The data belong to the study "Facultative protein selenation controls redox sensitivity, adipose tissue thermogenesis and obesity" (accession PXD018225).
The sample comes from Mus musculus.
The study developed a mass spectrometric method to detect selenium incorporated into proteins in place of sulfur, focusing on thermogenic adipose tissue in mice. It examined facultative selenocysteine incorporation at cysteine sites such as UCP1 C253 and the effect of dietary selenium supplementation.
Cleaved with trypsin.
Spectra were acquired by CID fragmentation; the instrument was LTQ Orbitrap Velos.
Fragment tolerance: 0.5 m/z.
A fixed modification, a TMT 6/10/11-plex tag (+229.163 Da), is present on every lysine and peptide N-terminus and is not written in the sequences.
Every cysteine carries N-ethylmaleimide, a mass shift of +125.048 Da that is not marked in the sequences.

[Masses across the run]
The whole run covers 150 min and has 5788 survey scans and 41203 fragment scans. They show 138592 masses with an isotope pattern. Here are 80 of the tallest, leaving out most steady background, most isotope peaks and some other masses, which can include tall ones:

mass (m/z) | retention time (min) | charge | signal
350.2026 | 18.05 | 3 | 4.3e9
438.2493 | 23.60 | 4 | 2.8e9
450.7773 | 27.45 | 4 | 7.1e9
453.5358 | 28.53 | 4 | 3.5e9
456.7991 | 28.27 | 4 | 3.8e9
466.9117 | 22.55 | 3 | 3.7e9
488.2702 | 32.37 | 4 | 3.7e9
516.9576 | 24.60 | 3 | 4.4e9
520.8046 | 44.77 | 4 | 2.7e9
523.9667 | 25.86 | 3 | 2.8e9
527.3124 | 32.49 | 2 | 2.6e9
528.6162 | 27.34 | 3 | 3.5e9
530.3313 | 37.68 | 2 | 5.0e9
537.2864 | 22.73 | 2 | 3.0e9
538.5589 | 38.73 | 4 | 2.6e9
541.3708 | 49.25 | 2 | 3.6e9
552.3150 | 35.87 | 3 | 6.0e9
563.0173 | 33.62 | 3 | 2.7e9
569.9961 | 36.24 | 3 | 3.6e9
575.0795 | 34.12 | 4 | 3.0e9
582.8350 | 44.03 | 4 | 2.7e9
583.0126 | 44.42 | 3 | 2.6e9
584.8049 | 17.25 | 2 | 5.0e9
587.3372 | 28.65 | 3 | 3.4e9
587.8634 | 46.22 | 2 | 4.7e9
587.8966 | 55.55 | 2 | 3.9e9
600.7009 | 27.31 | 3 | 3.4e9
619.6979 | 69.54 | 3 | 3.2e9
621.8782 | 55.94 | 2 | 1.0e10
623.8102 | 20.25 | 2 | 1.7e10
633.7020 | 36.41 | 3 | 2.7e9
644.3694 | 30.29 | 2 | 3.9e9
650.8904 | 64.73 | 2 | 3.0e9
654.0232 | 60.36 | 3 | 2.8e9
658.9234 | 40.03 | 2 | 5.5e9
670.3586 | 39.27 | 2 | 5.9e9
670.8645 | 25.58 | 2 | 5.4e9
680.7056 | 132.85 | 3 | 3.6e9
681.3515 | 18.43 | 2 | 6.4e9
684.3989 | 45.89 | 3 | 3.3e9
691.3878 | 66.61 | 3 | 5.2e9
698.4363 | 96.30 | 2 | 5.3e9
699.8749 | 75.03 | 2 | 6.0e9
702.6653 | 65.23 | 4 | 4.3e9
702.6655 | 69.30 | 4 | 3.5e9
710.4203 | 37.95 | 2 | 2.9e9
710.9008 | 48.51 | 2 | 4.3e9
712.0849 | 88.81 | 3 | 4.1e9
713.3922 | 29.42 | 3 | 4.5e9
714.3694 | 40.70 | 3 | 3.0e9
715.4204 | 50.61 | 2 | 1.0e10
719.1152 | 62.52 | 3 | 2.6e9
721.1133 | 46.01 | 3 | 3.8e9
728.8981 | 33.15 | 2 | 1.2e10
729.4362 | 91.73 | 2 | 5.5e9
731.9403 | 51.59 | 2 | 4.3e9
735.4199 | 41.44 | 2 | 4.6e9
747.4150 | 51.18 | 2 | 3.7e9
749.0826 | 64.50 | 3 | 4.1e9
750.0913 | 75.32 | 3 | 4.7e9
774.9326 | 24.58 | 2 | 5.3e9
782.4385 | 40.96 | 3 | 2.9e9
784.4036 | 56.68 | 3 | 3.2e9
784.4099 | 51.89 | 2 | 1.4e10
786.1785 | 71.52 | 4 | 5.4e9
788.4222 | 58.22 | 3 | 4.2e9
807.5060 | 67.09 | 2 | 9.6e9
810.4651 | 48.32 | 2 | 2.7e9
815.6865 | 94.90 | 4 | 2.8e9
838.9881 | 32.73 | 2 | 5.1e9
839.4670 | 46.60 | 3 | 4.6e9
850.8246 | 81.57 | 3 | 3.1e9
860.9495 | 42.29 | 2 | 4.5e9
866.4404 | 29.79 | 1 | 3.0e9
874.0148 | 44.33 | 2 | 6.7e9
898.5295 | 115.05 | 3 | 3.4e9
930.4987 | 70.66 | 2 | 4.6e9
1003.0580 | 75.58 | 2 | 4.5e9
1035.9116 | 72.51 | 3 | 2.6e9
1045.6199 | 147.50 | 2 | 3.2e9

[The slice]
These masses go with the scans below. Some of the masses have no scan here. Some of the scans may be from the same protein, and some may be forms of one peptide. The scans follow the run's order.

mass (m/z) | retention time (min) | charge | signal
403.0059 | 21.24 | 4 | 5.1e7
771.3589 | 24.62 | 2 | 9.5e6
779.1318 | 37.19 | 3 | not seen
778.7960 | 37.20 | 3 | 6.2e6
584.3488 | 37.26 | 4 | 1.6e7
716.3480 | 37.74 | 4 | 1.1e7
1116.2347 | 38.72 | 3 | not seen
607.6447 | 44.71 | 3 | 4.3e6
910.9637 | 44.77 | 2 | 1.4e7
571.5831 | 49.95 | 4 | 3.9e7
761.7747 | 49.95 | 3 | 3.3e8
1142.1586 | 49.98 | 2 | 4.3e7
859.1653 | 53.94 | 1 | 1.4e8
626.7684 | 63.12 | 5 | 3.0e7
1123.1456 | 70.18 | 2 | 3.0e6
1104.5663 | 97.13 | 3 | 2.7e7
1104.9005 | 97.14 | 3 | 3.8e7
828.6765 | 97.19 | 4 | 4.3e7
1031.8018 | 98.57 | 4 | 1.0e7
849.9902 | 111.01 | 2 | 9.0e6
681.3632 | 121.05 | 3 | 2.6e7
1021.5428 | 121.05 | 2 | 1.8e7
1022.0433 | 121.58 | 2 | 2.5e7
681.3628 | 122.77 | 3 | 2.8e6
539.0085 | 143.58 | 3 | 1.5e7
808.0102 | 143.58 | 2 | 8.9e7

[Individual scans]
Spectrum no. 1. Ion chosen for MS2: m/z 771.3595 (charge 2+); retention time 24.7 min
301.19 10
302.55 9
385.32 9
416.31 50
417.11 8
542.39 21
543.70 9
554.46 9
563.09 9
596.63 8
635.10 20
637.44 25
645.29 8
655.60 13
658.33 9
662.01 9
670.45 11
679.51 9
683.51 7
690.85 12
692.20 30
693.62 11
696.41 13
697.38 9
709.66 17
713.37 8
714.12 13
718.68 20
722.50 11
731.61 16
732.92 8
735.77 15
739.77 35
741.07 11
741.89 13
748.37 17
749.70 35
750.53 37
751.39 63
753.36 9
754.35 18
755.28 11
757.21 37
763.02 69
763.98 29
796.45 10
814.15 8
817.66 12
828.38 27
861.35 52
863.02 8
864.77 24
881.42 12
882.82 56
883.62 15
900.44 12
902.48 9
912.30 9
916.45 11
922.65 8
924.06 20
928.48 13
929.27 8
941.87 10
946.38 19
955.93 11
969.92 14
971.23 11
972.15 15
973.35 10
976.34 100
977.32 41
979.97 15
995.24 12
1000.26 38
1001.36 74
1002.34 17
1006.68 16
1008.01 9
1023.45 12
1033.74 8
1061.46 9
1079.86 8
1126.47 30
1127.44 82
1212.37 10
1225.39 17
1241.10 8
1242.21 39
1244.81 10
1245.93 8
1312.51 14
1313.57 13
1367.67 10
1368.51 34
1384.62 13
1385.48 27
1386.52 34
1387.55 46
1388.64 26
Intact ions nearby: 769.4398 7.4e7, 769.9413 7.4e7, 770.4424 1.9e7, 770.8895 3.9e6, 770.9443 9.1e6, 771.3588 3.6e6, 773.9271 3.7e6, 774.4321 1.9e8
Best candidate: ADCCGAPNGVR, probability 90%
Fragment ions: 542.39 -> y5+, 670.45 -> y7+, 1126.47 -> y9+, 301.19 -> b1+, 416.31 -> b2+, 1000.26 -> b6+, 1367.67 -> b10+, 881.42 -> y8-NH3+, 417.11 -> b2+ isotope

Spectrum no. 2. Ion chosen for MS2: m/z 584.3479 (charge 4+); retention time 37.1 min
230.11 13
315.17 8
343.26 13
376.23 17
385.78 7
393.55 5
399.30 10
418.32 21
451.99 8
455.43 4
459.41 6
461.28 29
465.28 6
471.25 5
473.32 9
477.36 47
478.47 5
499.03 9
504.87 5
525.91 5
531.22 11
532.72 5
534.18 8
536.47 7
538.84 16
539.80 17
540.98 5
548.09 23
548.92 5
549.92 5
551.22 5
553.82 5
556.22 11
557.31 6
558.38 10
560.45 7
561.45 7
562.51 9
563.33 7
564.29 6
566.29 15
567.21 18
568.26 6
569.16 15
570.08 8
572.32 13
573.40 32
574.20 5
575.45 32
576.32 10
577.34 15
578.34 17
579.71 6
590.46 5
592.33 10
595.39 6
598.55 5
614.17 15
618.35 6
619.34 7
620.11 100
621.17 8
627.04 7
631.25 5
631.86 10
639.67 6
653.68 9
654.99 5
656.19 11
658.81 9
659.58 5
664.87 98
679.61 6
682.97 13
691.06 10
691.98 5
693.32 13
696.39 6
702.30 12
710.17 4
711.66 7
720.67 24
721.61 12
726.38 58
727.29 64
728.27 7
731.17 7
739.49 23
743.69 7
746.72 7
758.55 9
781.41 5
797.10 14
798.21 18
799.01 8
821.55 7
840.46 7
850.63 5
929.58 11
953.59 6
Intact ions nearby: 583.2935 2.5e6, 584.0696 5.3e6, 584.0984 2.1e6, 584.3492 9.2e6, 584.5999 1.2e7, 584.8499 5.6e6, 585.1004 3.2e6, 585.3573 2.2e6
Best candidate: IPKPSRDELFTDTK, probability 99%
Fragment ions: 376.23 -> y1+, 477.36 -> y2+, 592.33 -> y3+, 693.32 -> y4+, 840.46 -> y5+, 664.87 -> y13+++, 343.26 -> b1+, 399.30 -> b3++, 929.58 -> b12++, 620.11 -> b12+++, 315.17 -> a1+, 478.47 -> y2+ isotope

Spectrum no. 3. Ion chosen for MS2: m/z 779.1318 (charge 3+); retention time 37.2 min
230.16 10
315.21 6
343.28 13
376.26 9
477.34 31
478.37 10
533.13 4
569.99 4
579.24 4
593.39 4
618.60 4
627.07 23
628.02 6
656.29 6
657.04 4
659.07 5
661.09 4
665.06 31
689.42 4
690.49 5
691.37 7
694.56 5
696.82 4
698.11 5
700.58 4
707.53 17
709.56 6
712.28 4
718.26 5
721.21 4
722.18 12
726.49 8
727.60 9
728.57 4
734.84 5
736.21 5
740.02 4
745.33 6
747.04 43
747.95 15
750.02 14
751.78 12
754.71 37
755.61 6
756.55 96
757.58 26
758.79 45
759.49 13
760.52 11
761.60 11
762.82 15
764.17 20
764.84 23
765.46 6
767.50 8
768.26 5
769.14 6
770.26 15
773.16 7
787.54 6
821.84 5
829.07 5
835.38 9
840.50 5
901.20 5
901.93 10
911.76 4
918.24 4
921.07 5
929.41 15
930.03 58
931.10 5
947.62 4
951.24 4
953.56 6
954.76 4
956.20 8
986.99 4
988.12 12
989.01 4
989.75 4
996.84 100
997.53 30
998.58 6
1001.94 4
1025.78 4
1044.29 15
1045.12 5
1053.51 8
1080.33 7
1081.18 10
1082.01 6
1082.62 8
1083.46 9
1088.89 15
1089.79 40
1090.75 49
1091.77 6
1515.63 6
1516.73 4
Best candidate: IPKPSRDELFTDTK via the M+1 peak, probability 99%
Fragment ions: 376.26 -> y1+, 477.34 -> y2+, 840.50 -> y5+, 953.56 -> y6+, 1082.62 -> y7+, 996.84 -> y13++, 665.06 -> y13+++, 343.28 -> b1+, 627.07 -> b7++, 691.37 -> b8++, 929.41 -> b12++, 315.21 -> a1+, 478.37 -> y2+ isotope

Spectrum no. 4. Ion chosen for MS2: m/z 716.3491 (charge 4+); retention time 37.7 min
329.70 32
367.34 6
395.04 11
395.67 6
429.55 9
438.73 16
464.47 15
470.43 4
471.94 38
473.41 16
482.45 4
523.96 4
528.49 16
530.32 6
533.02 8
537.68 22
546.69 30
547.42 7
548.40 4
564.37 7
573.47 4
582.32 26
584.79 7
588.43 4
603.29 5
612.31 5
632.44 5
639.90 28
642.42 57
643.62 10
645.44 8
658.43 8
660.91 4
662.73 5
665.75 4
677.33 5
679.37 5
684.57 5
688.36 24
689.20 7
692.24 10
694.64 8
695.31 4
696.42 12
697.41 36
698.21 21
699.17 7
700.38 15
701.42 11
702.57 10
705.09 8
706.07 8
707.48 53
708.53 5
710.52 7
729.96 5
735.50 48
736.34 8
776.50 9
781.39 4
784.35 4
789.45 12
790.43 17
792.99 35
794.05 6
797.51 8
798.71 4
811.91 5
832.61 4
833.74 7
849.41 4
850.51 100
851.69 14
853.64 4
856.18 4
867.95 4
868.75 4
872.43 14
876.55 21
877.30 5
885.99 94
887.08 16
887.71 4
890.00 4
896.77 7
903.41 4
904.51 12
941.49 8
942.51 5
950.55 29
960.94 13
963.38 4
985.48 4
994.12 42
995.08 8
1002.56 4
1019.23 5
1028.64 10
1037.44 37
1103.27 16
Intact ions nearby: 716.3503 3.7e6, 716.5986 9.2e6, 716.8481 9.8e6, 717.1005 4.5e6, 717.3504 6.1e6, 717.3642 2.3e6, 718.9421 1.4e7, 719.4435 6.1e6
Best candidate: HYQMSSEADDWCIPSREPK, probability 99%
Fragment ions: 473.41 -> y2+, 471.94 -> y6++, 528.49 -> y7++, 642.42 -> y8++, 735.50 -> y9++, 792.99 -> y10++, 850.51 -> y11++, 885.99 -> y12++, 950.55 -> y13++, 994.12 -> y14++, 1037.44 -> y15++, 692.24 -> y15+++, 1103.27 -> y16++, 367.34 -> b1+, 530.32 -> b2+, 658.43 -> b3+, 329.70 -> b3++, 789.45 -> b4+, 876.55 -> b5+, 438.73 -> b5++, 963.38 -> b6+, 546.69 -> b7++, 582.32 -> b8++, 639.90 -> b9++, 697.41 -> b10++, 790.43 -> b11++, 904.51 -> b12++, 960.94 -> b13++, 797.51 -> b17+++, 1028.64 -> y15-H2O++, 688.36 -> b10-H2O++

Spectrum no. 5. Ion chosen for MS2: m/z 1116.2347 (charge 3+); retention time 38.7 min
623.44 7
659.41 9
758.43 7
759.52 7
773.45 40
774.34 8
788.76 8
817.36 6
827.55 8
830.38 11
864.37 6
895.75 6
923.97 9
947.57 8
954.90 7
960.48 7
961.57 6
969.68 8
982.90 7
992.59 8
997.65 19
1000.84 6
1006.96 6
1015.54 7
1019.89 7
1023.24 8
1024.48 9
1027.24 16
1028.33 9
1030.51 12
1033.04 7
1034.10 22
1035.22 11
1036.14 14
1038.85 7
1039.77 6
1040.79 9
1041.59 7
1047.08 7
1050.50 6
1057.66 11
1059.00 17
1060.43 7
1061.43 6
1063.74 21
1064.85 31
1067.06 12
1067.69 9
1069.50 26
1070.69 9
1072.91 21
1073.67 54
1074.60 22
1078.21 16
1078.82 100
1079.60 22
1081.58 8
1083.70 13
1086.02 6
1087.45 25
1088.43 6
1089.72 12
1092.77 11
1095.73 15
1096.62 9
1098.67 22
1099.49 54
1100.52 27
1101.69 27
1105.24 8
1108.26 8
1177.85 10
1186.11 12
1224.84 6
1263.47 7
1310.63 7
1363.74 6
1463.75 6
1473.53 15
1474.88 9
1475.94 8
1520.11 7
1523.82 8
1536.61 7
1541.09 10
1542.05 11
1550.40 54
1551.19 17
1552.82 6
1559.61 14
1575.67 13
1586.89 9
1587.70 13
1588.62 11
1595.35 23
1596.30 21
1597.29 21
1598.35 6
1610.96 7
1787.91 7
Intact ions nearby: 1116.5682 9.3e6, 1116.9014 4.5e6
Best candidate: unknown

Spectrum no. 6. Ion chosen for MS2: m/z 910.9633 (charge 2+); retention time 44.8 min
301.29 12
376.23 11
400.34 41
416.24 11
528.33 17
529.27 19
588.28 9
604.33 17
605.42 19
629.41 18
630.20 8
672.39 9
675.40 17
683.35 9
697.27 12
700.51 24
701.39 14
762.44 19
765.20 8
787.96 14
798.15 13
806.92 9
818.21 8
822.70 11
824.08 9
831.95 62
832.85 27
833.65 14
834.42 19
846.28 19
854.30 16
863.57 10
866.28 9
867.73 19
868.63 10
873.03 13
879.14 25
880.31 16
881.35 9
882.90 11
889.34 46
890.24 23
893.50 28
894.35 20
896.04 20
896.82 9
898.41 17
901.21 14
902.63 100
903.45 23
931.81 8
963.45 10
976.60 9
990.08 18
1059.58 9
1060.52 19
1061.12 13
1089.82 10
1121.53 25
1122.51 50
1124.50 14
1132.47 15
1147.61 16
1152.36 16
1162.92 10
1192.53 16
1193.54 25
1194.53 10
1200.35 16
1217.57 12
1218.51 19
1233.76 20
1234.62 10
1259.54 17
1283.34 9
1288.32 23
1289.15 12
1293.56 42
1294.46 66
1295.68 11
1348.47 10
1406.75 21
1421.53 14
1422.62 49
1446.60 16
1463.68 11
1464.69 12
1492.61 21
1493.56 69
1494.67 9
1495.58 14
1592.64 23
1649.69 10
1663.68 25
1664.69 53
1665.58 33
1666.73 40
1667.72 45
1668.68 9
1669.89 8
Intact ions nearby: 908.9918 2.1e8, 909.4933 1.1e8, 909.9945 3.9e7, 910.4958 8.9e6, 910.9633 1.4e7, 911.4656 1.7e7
Best candidate: VAQTACMSACK, probability 99%
Fragment ions: 376.23 -> y1+, 604.33 -> y2+, 675.40 -> y3+, 762.44 -> y4+, 893.50 -> y5+, 1121.53 -> y6+, 1192.53 -> y7+, 1293.56 -> y8+, 1492.61 -> y10+, 400.34 -> b2+, 528.33 -> b3+, 629.41 -> b4+, 700.51 -> b5+, 1059.58 -> b7+, 1217.57 -> b9+, 301.29 -> a1+, 894.35 -> y5+ isotope

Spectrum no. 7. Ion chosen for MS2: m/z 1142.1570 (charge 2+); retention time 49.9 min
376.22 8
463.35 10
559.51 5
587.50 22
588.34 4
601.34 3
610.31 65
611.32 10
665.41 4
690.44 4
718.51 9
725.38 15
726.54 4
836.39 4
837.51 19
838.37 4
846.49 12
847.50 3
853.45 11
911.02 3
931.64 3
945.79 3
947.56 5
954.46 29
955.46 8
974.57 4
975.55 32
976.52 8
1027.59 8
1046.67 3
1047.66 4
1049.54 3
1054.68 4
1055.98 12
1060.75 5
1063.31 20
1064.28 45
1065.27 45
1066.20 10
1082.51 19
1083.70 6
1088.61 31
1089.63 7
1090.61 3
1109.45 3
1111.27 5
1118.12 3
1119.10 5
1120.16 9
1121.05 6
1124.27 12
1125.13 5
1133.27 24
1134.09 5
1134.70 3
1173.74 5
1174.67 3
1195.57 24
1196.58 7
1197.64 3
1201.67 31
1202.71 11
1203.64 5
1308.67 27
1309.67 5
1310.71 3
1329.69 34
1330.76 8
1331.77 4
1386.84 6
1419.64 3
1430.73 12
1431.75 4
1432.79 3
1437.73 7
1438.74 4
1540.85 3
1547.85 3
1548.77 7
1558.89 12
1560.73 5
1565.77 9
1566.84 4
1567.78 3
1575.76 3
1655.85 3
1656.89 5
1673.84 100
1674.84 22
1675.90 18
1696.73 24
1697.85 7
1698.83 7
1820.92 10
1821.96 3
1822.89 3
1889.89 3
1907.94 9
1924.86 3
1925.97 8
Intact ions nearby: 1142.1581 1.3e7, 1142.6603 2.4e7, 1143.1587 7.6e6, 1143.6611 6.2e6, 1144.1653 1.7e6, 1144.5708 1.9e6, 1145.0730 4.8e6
Best candidate: KMQELLQTQDFSK, probability 99%
Fragment ions: 376.22 -> y1+, 463.35 -> y2+, 610.31 -> y3+, 725.38 -> y4+, 853.45 -> y5+, 954.46 -> y6+, 1082.51 -> y7+, 1195.57 -> y8+, 1308.67 -> y9+, 1437.73 -> y10+, 1565.77 -> y11+, 1696.73 -> y12+, 587.50 -> b1+, 718.51 -> b2+, 846.49 -> b3+, 975.55 -> b4+, 1088.61 -> b5+, 1201.67 -> b6+, 1329.69 -> b7+, 1430.73 -> b8+, 1558.89 -> b9+, 1673.84 -> b10+, 837.51 -> b10++, 1820.92 -> b11+, 1907.94 -> b12+, 836.39 -> y5-NH3+, 1419.64 -> y10-H2O+, 1547.85 -> y11-H2O+, 1548.77 -> y11-NH3+, 1540.85 -> b9-H2O+, 1655.85 -> b10-H2O+, 1656.89 -> b10-NH3+, 1889.89 -> b12-H2O+, 559.51 -> a1+, 690.44 -> a2+, 947.56 -> a4+, 1060.75 -> a5+, 1173.74 -> a6+, 1133.27 -> p-H2O++, 588.34 -> b1+ isotope, 611.32 -> y3+ isotope, 726.54 -> y4+ isotope, 847.50 -> b3+ isotope, 955.46 -> y6+ isotope, 976.52 -> b4+ isotope, 1083.70 -> y7+ isotope, 1089.63 -> b5+ isotope, 1196.58 -> y8+ isotope, 1202.71 -> b6+ isotope, 1309.67 -> y9+ isotope, 1330.76 -> b7+ isotope, 1431.75 -> b8+ isotope, 1438.74 -> y10+ isotope, 1566.84 -> y11+ isotope, 1674.84 -> b10+ isotope, 1697.85 -> y12+ isotope, 1821.96 -> b11+ isotope

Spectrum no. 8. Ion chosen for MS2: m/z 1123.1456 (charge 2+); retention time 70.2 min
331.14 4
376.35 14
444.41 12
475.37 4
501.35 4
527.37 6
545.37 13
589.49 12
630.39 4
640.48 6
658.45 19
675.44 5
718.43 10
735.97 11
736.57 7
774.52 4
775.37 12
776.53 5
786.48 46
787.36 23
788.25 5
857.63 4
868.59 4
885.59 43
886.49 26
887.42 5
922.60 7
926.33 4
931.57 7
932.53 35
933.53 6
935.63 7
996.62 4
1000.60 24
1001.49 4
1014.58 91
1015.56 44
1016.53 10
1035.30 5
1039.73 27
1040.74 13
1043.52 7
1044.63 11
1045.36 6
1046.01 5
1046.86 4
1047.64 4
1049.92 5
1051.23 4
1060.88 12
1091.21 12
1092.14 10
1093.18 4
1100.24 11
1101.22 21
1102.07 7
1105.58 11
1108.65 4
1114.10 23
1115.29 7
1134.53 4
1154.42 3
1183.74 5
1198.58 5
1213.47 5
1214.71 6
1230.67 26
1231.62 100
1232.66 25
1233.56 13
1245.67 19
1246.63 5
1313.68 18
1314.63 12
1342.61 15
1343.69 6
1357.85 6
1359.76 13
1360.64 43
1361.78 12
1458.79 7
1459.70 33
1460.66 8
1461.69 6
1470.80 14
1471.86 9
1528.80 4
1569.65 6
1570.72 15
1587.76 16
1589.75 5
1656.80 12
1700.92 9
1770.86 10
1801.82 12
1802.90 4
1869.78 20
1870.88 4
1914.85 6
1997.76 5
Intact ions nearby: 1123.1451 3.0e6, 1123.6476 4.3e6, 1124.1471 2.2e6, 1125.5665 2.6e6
Best candidate: TCTDIKPEWLVK, probability 90%
Fragment ions: 376.35 -> y1+, 475.37 -> y2+, 774.52 -> y4+, 1000.60 -> y6+, 1357.85 -> y7+, 1470.80 -> y8+, 735.97 -> y8++, 331.14 -> b1+, 775.37 -> b4+, 1245.67 -> b6+, 1342.61 -> b7+, 1770.86 -> b10+, 1869.78 -> b11+, 1114.10 -> p-H2O++, 776.53 -> b4+ isotope, 1001.49 -> y6+ isotope, 1246.63 -> b6+ isotope, 1343.69 -> b7+ isotope, 1870.88 -> b11+ isotope

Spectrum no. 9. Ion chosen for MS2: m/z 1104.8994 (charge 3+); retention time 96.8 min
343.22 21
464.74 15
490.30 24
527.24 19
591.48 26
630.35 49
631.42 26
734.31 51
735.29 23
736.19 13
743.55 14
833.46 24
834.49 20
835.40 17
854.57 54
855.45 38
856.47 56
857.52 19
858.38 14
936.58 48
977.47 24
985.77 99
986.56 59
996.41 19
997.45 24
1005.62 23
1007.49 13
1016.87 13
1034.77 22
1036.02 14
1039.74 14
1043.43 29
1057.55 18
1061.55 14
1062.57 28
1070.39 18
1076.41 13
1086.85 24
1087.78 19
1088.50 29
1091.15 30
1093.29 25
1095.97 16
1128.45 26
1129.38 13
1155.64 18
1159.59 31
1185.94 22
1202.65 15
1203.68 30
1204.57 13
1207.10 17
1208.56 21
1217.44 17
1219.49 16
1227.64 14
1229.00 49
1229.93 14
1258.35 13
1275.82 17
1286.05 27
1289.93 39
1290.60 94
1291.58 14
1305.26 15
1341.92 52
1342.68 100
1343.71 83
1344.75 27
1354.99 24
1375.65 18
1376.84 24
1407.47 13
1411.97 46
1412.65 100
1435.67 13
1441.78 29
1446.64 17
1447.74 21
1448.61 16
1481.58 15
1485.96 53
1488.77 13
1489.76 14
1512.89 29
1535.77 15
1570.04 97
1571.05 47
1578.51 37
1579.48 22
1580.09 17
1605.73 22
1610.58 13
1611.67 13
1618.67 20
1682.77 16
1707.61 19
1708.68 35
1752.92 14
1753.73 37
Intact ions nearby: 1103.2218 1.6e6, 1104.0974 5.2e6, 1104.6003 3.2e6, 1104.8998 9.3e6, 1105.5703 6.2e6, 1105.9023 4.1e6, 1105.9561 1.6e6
Best candidate: ITADLLSNGIDVYPQ(+0.98)KEFDEDAEDR, probability 80%
Fragment ions: 490.30 -> y4+, 734.31 -> y6+, 996.41 -> y8+, 1611.67 -> y11+, 1708.68 -> y12+, 854.57 -> y12++, 936.58 -> y13++, 985.77 -> y14++, 1043.43 -> y15++, 1128.45 -> y17++, 1229.00 -> y19++, 1286.05 -> y20++, 1341.92 -> y21++, 1435.67 -> y23++, 1485.96 -> y24++, 343.22 -> b1+, 630.35 -> b4+, 743.55 -> b5+, 856.47 -> b6+, 1057.55 -> b8+, 1227.64 -> b10+, 1342.68 -> b11+, 1441.78 -> b12+, 1159.59 -> b17++, 1290.60 -> b19++, 1354.99 -> b20++, 1412.65 -> b21++, 1447.74 -> b22++, 1570.04 -> b24++, 631.42 -> b4+ isotope, 735.29 -> y6+ isotope, 857.52 -> b6+ isotope, 1343.71 -> b11+ isotope

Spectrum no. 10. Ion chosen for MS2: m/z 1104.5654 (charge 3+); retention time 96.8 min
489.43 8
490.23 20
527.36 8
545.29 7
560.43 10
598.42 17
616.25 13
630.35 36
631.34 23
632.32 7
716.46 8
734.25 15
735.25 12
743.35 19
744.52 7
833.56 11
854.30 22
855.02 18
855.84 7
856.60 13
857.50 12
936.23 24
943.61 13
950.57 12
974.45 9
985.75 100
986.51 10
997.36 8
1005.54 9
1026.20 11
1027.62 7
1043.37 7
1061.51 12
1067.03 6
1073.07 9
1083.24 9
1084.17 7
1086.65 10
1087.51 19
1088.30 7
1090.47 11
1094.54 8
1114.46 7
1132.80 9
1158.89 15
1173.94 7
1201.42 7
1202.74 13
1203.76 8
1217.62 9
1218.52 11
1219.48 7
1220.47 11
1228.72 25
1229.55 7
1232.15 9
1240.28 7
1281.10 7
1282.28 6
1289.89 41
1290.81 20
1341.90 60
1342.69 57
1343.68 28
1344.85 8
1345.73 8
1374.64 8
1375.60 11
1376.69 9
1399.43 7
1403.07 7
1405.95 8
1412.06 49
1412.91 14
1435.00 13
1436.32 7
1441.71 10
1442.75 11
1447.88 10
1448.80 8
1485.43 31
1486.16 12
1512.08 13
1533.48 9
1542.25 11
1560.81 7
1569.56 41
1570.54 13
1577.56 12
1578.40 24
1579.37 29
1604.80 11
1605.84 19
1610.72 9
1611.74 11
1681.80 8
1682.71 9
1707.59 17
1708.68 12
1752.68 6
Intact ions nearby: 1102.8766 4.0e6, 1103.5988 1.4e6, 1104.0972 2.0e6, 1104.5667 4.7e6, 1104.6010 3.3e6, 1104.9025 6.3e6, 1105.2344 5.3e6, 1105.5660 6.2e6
Best candidate: ITADLLSNGIDVYPQKEFDEDAEDR, probability 99%
Fragment ions: 490.23 -> y4+, 734.25 -> y6+, 1610.72 -> y11+, 854.30 -> y12++, 936.23 -> y13++, 985.75 -> y14++, 1228.72 -> y19++, 1341.90 -> y21++, 1399.43 -> y22++, 1485.43 -> y24++, 630.35 -> b4+, 743.35 -> b5+, 856.60 -> b6+, 943.61 -> b7+, 1114.46 -> b9+, 1441.71 -> b12+, 1604.80 -> b13+, 1094.54 -> b16++, 1158.89 -> b17++, 1232.15 -> b18++, 1289.89 -> b19++, 1412.06 -> b21++, 1569.56 -> b24++, 744.52 -> b5+ isotope, 1442.75 -> b12+ isotope

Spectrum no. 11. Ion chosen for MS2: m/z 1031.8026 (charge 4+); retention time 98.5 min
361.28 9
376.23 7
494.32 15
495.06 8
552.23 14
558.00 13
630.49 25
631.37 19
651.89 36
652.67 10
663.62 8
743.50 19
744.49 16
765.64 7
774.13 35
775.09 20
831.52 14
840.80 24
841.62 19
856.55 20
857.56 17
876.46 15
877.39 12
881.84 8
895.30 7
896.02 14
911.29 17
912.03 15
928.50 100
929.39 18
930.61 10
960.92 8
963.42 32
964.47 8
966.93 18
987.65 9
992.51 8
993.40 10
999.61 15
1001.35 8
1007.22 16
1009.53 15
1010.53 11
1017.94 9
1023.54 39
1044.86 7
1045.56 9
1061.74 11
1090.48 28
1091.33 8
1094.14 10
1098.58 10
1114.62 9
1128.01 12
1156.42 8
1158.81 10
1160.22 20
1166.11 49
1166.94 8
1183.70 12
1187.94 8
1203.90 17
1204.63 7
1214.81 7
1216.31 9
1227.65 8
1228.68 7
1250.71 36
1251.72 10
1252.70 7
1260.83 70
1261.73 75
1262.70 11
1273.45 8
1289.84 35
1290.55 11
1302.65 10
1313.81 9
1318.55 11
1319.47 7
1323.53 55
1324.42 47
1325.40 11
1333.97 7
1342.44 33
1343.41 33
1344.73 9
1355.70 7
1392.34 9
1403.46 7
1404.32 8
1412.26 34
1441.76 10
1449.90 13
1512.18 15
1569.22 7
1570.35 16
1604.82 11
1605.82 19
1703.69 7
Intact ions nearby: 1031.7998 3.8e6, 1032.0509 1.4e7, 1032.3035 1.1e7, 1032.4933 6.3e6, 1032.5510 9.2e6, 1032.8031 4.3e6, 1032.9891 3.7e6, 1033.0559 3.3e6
Compared with scan 10, the neutral mass is about 812.51 Da heavier. Recurring here: that scan's b6+, b9+, b12+, b13+, b16++, b17++, b19++ and b24++. Shifted by that mass, divided by the ion's charge: scan 10's y4+ to 1302.65 (y9+ here), y12++ to 1260.83 (y17++ here), y13++ to 1342.44 (y18++ here).
Best candidate: ITADLLSNGIDVYPQKEFDEDAEDRLVNEK, probability 99%
Fragment ions: 376.23 -> y1+, 831.52 -> y5+, 987.65 -> y6+, 494.32 -> y6++, 1302.65 -> y9+, 651.89 -> y9++, 774.13 -> y11++, 1260.83 -> y17++, 1342.44 -> y18++, 895.30 -> y18+++, 928.50 -> y19+++, 1023.54 -> y22+++, 1090.48 -> y24+++, 1261.73 -> y29+++, 630.49 -> b4+, 743.50 -> b5+, 856.55 -> b6+, 1114.62 -> b9+, 1227.65 -> b10+, 1441.76 -> b12+, 1604.82 -> b13+, 1094.14 -> b16++, 1158.81 -> b17++, 1289.84 -> b19++, 1512.18 -> b23++, 1569.22 -> b24++, 1250.71 -> b29+++, 1214.81 -> y8-NH3+, 1228.68 -> b10+ isotope

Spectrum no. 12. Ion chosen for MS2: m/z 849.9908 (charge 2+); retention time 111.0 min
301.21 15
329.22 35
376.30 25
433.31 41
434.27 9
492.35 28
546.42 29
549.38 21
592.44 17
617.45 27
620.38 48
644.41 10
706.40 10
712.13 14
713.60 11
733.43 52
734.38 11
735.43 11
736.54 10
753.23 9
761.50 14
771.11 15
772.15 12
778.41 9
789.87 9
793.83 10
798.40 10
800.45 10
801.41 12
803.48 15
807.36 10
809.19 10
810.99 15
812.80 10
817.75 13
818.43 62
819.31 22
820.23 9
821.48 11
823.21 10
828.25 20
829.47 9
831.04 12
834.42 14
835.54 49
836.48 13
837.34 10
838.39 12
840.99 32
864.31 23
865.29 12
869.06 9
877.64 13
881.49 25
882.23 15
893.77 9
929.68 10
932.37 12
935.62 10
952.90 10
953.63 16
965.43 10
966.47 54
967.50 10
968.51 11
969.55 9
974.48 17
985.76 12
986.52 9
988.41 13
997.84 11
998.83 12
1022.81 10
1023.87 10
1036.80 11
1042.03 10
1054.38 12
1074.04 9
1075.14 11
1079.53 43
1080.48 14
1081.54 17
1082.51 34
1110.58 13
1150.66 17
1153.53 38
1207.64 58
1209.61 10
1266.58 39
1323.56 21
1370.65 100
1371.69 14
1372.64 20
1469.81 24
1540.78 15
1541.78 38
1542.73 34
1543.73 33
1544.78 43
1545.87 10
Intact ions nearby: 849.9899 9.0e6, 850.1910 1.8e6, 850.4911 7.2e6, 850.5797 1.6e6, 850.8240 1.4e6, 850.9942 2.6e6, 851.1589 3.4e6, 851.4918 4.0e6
Best candidate: VYGALM(+15.99)WSLGK, probability 80%; or VYGALMW(+15.99)SLGK, probability 15%
The site of the modification is ambiguous.
Fragment ions, taking the likeliest candidate: 376.30 -> y1+, 433.31 -> y2+, 546.42 -> y3+, 966.47 -> y6+, 1079.53 -> y7+, 1150.66 -> y8+, 1207.64 -> y9+, 1370.65 -> y10+, 329.22 -> b1+, 492.35 -> b2+, 549.38 -> b3+, 620.38 -> b4+, 733.43 -> b5+, 1153.53 -> b8+, 1266.58 -> b9+, 301.21 -> a1+, 592.44 -> a4+, 840.99 -> p-H2O++, 434.27 -> y2+ isotope, 734.38 -> b5+ isotope, 967.50 -> y6+ isotope, 1080.48 -> y7+ isotope, 1371.69 -> y10+ isotope

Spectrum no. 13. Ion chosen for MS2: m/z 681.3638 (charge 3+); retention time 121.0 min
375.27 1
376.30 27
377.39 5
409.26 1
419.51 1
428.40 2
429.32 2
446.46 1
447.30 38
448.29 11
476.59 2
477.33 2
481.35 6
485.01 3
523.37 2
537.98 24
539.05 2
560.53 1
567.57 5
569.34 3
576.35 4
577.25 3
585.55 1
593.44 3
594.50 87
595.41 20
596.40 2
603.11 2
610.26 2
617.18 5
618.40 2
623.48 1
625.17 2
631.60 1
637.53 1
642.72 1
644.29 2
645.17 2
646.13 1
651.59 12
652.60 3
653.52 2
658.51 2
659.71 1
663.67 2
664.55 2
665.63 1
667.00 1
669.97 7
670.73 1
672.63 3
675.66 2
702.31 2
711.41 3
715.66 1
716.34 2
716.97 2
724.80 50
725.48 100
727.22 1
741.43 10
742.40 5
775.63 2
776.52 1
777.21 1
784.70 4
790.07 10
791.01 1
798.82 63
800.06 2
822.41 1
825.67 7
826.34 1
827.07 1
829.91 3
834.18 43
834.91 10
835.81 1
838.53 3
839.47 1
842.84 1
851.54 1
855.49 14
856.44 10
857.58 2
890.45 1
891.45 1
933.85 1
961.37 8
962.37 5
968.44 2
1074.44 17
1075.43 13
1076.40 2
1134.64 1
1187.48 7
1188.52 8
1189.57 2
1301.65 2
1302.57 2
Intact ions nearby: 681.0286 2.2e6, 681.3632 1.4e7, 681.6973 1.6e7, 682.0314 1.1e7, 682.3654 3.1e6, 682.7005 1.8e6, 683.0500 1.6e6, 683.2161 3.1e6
Best candidate: SCETDALINFFAK, probability 99%
Fragment ions: 376.30 -> y1+, 447.30 -> y2+, 741.43 -> y4+, 855.49 -> y5+, 428.40 -> y5++, 485.01 -> y6++, 961.37 -> b6+, 481.35 -> b6++, 1074.44 -> b7+, 537.98 -> b7++, 1187.48 -> b8+, 1301.65 -> b9+, 651.59 -> b9++, 724.80 -> b10++, 798.82 -> b11++, 834.18 -> b12++, 576.35 -> y3-H2O+, 838.53 -> y5-NH3+, 594.50 -> b8++ or y3+, 377.39 -> y1+ isotope, 448.29 -> y2+ isotope, 742.40 -> y4+ isotope, 839.47 -> y5-NH3+ isotope, 856.44 -> y5+ isotope, 962.37 -> b6+ isotope, 1075.43 -> b7+ isotope, 1302.57 -> b9+ isotope

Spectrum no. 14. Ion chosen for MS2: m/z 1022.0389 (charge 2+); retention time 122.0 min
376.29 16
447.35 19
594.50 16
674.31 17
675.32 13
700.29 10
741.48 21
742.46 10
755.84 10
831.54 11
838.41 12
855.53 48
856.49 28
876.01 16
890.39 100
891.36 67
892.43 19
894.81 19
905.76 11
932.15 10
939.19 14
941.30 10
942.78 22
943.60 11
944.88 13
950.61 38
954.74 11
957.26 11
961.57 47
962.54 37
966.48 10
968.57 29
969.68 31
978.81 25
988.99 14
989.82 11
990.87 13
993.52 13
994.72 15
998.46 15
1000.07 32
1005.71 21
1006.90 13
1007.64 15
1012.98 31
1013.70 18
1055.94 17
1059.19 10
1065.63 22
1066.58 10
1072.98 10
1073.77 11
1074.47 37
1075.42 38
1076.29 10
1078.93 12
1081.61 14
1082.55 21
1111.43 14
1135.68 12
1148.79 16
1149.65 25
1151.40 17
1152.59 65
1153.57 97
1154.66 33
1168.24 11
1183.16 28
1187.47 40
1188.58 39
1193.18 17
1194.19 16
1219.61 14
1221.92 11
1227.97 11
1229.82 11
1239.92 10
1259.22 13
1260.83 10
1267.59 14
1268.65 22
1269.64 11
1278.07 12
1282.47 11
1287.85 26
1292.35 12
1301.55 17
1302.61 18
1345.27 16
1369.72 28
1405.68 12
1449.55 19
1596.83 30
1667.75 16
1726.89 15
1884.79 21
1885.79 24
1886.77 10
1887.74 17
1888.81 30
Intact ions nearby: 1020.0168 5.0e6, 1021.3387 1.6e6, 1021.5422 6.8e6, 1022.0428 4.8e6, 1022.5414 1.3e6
Compared with scan 13, the neutral mass is about 0.99 Da heavier. Recurring here: that scan's b6+, b7+, b8+, y1+, y2+ and y4+.
Best candidate: SCETDALIN(+0.98)FFAK, probability 50%
Fragment ions: 376.29 -> y1+, 447.35 -> y2+, 594.50 -> y3+, 741.48 -> y4+, 969.68 -> y6+, 1082.55 -> y7+, 1153.57 -> y8+, 1268.65 -> y9+, 1369.72 -> y10+, 1726.89 -> y12+, 674.31 -> b3+, 890.39 -> b5+, 961.57 -> b6+, 1074.47 -> b7+, 1187.47 -> b8+, 1302.61 -> b9+, 1449.55 -> b10+, 1596.83 -> b11+, 1667.75 -> b12+, 838.41 -> y5-H2O+, 1065.63 -> y7-NH3+, 1012.98 -> p-H2O++, 742.46 -> y4+ isotope, 891.36 -> b5+ isotope, 1066.58 -> y7-NH3+ isotope, 1154.66 -> y8+ isotope, 1269.64 -> y9+ isotope

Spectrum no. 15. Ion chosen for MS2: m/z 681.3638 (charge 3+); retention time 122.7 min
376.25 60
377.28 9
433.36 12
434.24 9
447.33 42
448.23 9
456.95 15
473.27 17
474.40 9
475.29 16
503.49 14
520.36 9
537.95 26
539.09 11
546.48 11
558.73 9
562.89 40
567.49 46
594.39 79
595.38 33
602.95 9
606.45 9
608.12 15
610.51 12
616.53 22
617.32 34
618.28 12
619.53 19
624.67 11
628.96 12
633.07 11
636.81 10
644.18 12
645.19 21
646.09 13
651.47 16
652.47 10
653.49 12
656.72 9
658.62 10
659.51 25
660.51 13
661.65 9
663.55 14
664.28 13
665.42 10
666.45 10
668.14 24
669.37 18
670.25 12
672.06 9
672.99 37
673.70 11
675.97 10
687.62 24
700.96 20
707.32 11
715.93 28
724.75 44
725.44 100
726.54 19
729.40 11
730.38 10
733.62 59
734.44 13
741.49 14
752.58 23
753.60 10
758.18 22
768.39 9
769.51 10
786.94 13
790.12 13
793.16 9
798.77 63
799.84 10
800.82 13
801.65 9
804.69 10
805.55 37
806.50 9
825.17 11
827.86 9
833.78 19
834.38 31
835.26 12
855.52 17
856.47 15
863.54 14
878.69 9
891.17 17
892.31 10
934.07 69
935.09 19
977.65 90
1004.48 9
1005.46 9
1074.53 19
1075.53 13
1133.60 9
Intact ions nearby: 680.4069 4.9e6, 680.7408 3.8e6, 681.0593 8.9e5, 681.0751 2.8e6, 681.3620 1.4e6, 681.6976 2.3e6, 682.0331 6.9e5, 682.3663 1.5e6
Same precursor as scan 13, but 2 min later. The peaks in common include that scan's b9++, b10++, b11++, b12++, y1+, y2+, y4+ and y5+.
Best candidate: SCETDALINFFAK, probability 90%
Fragment ions: 376.25 -> y1+, 447.33 -> y2+, 594.39 -> y3+, 741.49 -> y4+, 855.52 -> y5+, 863.54 -> y12++, 1074.53 -> b7+, 537.95 -> b7++, 651.47 -> b9++, 724.75 -> b10++, 798.77 -> b11++, 834.38 -> b12++, 377.28 -> y1+ isotope, 448.23 -> y2+ isotope, 595.38 -> y3+ isotope, 1075.53 -> b7+ isotope

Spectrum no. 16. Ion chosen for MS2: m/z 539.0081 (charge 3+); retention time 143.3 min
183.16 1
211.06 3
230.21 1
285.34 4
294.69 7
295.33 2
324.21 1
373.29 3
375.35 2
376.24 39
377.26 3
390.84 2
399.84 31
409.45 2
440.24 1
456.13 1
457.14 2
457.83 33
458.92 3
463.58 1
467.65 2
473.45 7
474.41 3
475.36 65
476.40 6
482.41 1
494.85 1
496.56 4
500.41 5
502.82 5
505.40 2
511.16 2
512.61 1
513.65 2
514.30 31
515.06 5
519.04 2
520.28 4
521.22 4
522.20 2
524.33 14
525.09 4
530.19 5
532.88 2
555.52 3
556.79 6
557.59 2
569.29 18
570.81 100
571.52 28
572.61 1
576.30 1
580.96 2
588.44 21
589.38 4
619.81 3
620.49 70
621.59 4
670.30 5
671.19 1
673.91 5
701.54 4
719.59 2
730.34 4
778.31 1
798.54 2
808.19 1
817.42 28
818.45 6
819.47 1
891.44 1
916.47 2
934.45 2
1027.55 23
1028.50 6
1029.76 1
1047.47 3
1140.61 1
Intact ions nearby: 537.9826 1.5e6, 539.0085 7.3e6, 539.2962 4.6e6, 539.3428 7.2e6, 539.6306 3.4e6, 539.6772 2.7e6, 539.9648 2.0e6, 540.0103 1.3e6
Best candidate: CLVFPLIVK, probability 99%
Fragment ions: 376.24 -> y1+, 475.36 -> y2+, 588.44 -> y3+, 294.69 -> y3++, 701.54 -> y4+, 798.54 -> y5+, 399.84 -> y5++, 473.45 -> y6++, 670.30 -> b3+, 817.42 -> b4+, 457.83 -> b5++, 1027.55 -> b6+, 514.30 -> b6++, 1140.61 -> b7+, 570.81 -> b7++, 620.49 -> b8++, 377.26 -> y1+ isotope, 476.40 -> y2+ isotope, 589.38 -> y3+ isotope, 671.19 -> b3+ isotope, 818.45 -> b4+ isotope, 1028.50 -> b6+ isotope

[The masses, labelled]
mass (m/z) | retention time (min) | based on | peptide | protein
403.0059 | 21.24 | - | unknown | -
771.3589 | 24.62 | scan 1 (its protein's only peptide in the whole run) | ADCCGAPNGVR | Sgpp1 (rests on one peptide)
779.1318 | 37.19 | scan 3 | IPKPSRDELFTDTK via the M+1 peak | Cpt2
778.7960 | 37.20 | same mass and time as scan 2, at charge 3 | IPKPSRDELFTDTK | Cpt2
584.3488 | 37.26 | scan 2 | IPKPSRDELFTDTK | Cpt2
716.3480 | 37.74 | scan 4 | HYQMSSEADDWCIPSREPK | Pdk4
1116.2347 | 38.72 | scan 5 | unknown | -
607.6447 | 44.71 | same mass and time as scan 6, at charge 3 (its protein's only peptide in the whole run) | VAQTACMSACK | Exoc6b (rests on one peptide)
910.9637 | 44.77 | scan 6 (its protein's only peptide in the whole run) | VAQTACMSACK | Exoc6b (rests on one peptide)
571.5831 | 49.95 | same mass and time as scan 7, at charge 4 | KMQELLQTQDFSK | Ehd1
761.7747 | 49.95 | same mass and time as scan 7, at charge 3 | KMQELLQTQDFSK | Ehd1
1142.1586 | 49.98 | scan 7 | KMQELLQTQDFSK | Ehd1
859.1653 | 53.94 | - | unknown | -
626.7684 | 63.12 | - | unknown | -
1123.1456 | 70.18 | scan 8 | TCTDIKPEWLVK | Dhx15
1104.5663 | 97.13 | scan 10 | ITADLLSNGIDVYPQKEFDEDAEDR | Septin9
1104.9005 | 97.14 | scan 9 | ITADLLSNGIDVYPQ(+0.98)KEFDEDAEDR (uncertain) | Septin9, if the peptide is right
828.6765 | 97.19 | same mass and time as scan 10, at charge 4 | ITADLLSNGIDVYPQKEFDEDAEDR | Septin9
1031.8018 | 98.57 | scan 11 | ITADLLSNGIDVYPQKEFDEDAEDRLVNEK | Septin9
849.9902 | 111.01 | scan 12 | VYGALM(+15.99)WSLGK (site uncertain) | Ehd1 (or a close relative)
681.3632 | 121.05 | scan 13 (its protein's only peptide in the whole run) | SCETDALINFFAK | Sec24d (rests on one peptide)
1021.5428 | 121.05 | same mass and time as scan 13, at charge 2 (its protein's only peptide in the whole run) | SCETDALINFFAK | Sec24d (rests on one peptide)
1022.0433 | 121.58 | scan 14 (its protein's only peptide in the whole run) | SCETDALIN(+0.98)FFAK (uncertain) | Sec24d, if the peptide is right (rests on one peptide)
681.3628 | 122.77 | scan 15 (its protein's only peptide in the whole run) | SCETDALINFFAK | Sec24d (rests on one peptide)
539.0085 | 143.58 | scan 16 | CLVFPLIVK | Oxa1l
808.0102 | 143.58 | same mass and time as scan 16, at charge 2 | CLVFPLIVK | Oxa1l

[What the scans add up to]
- Scans 7 and 12: 2 peptides of EH domain-containing protein 1 (Ehd1, Q9WVK4). These scans cover residues 232-242 and 358-370 of its 534 residues. 1 of the peptides could also come from a close relative.
- Scans 10 and 11: 2 peptides of Septin-9 (Septin9, Q80UG5). These scans cover residues 459-488 of its 583 residues. Scan 9 may belong here too.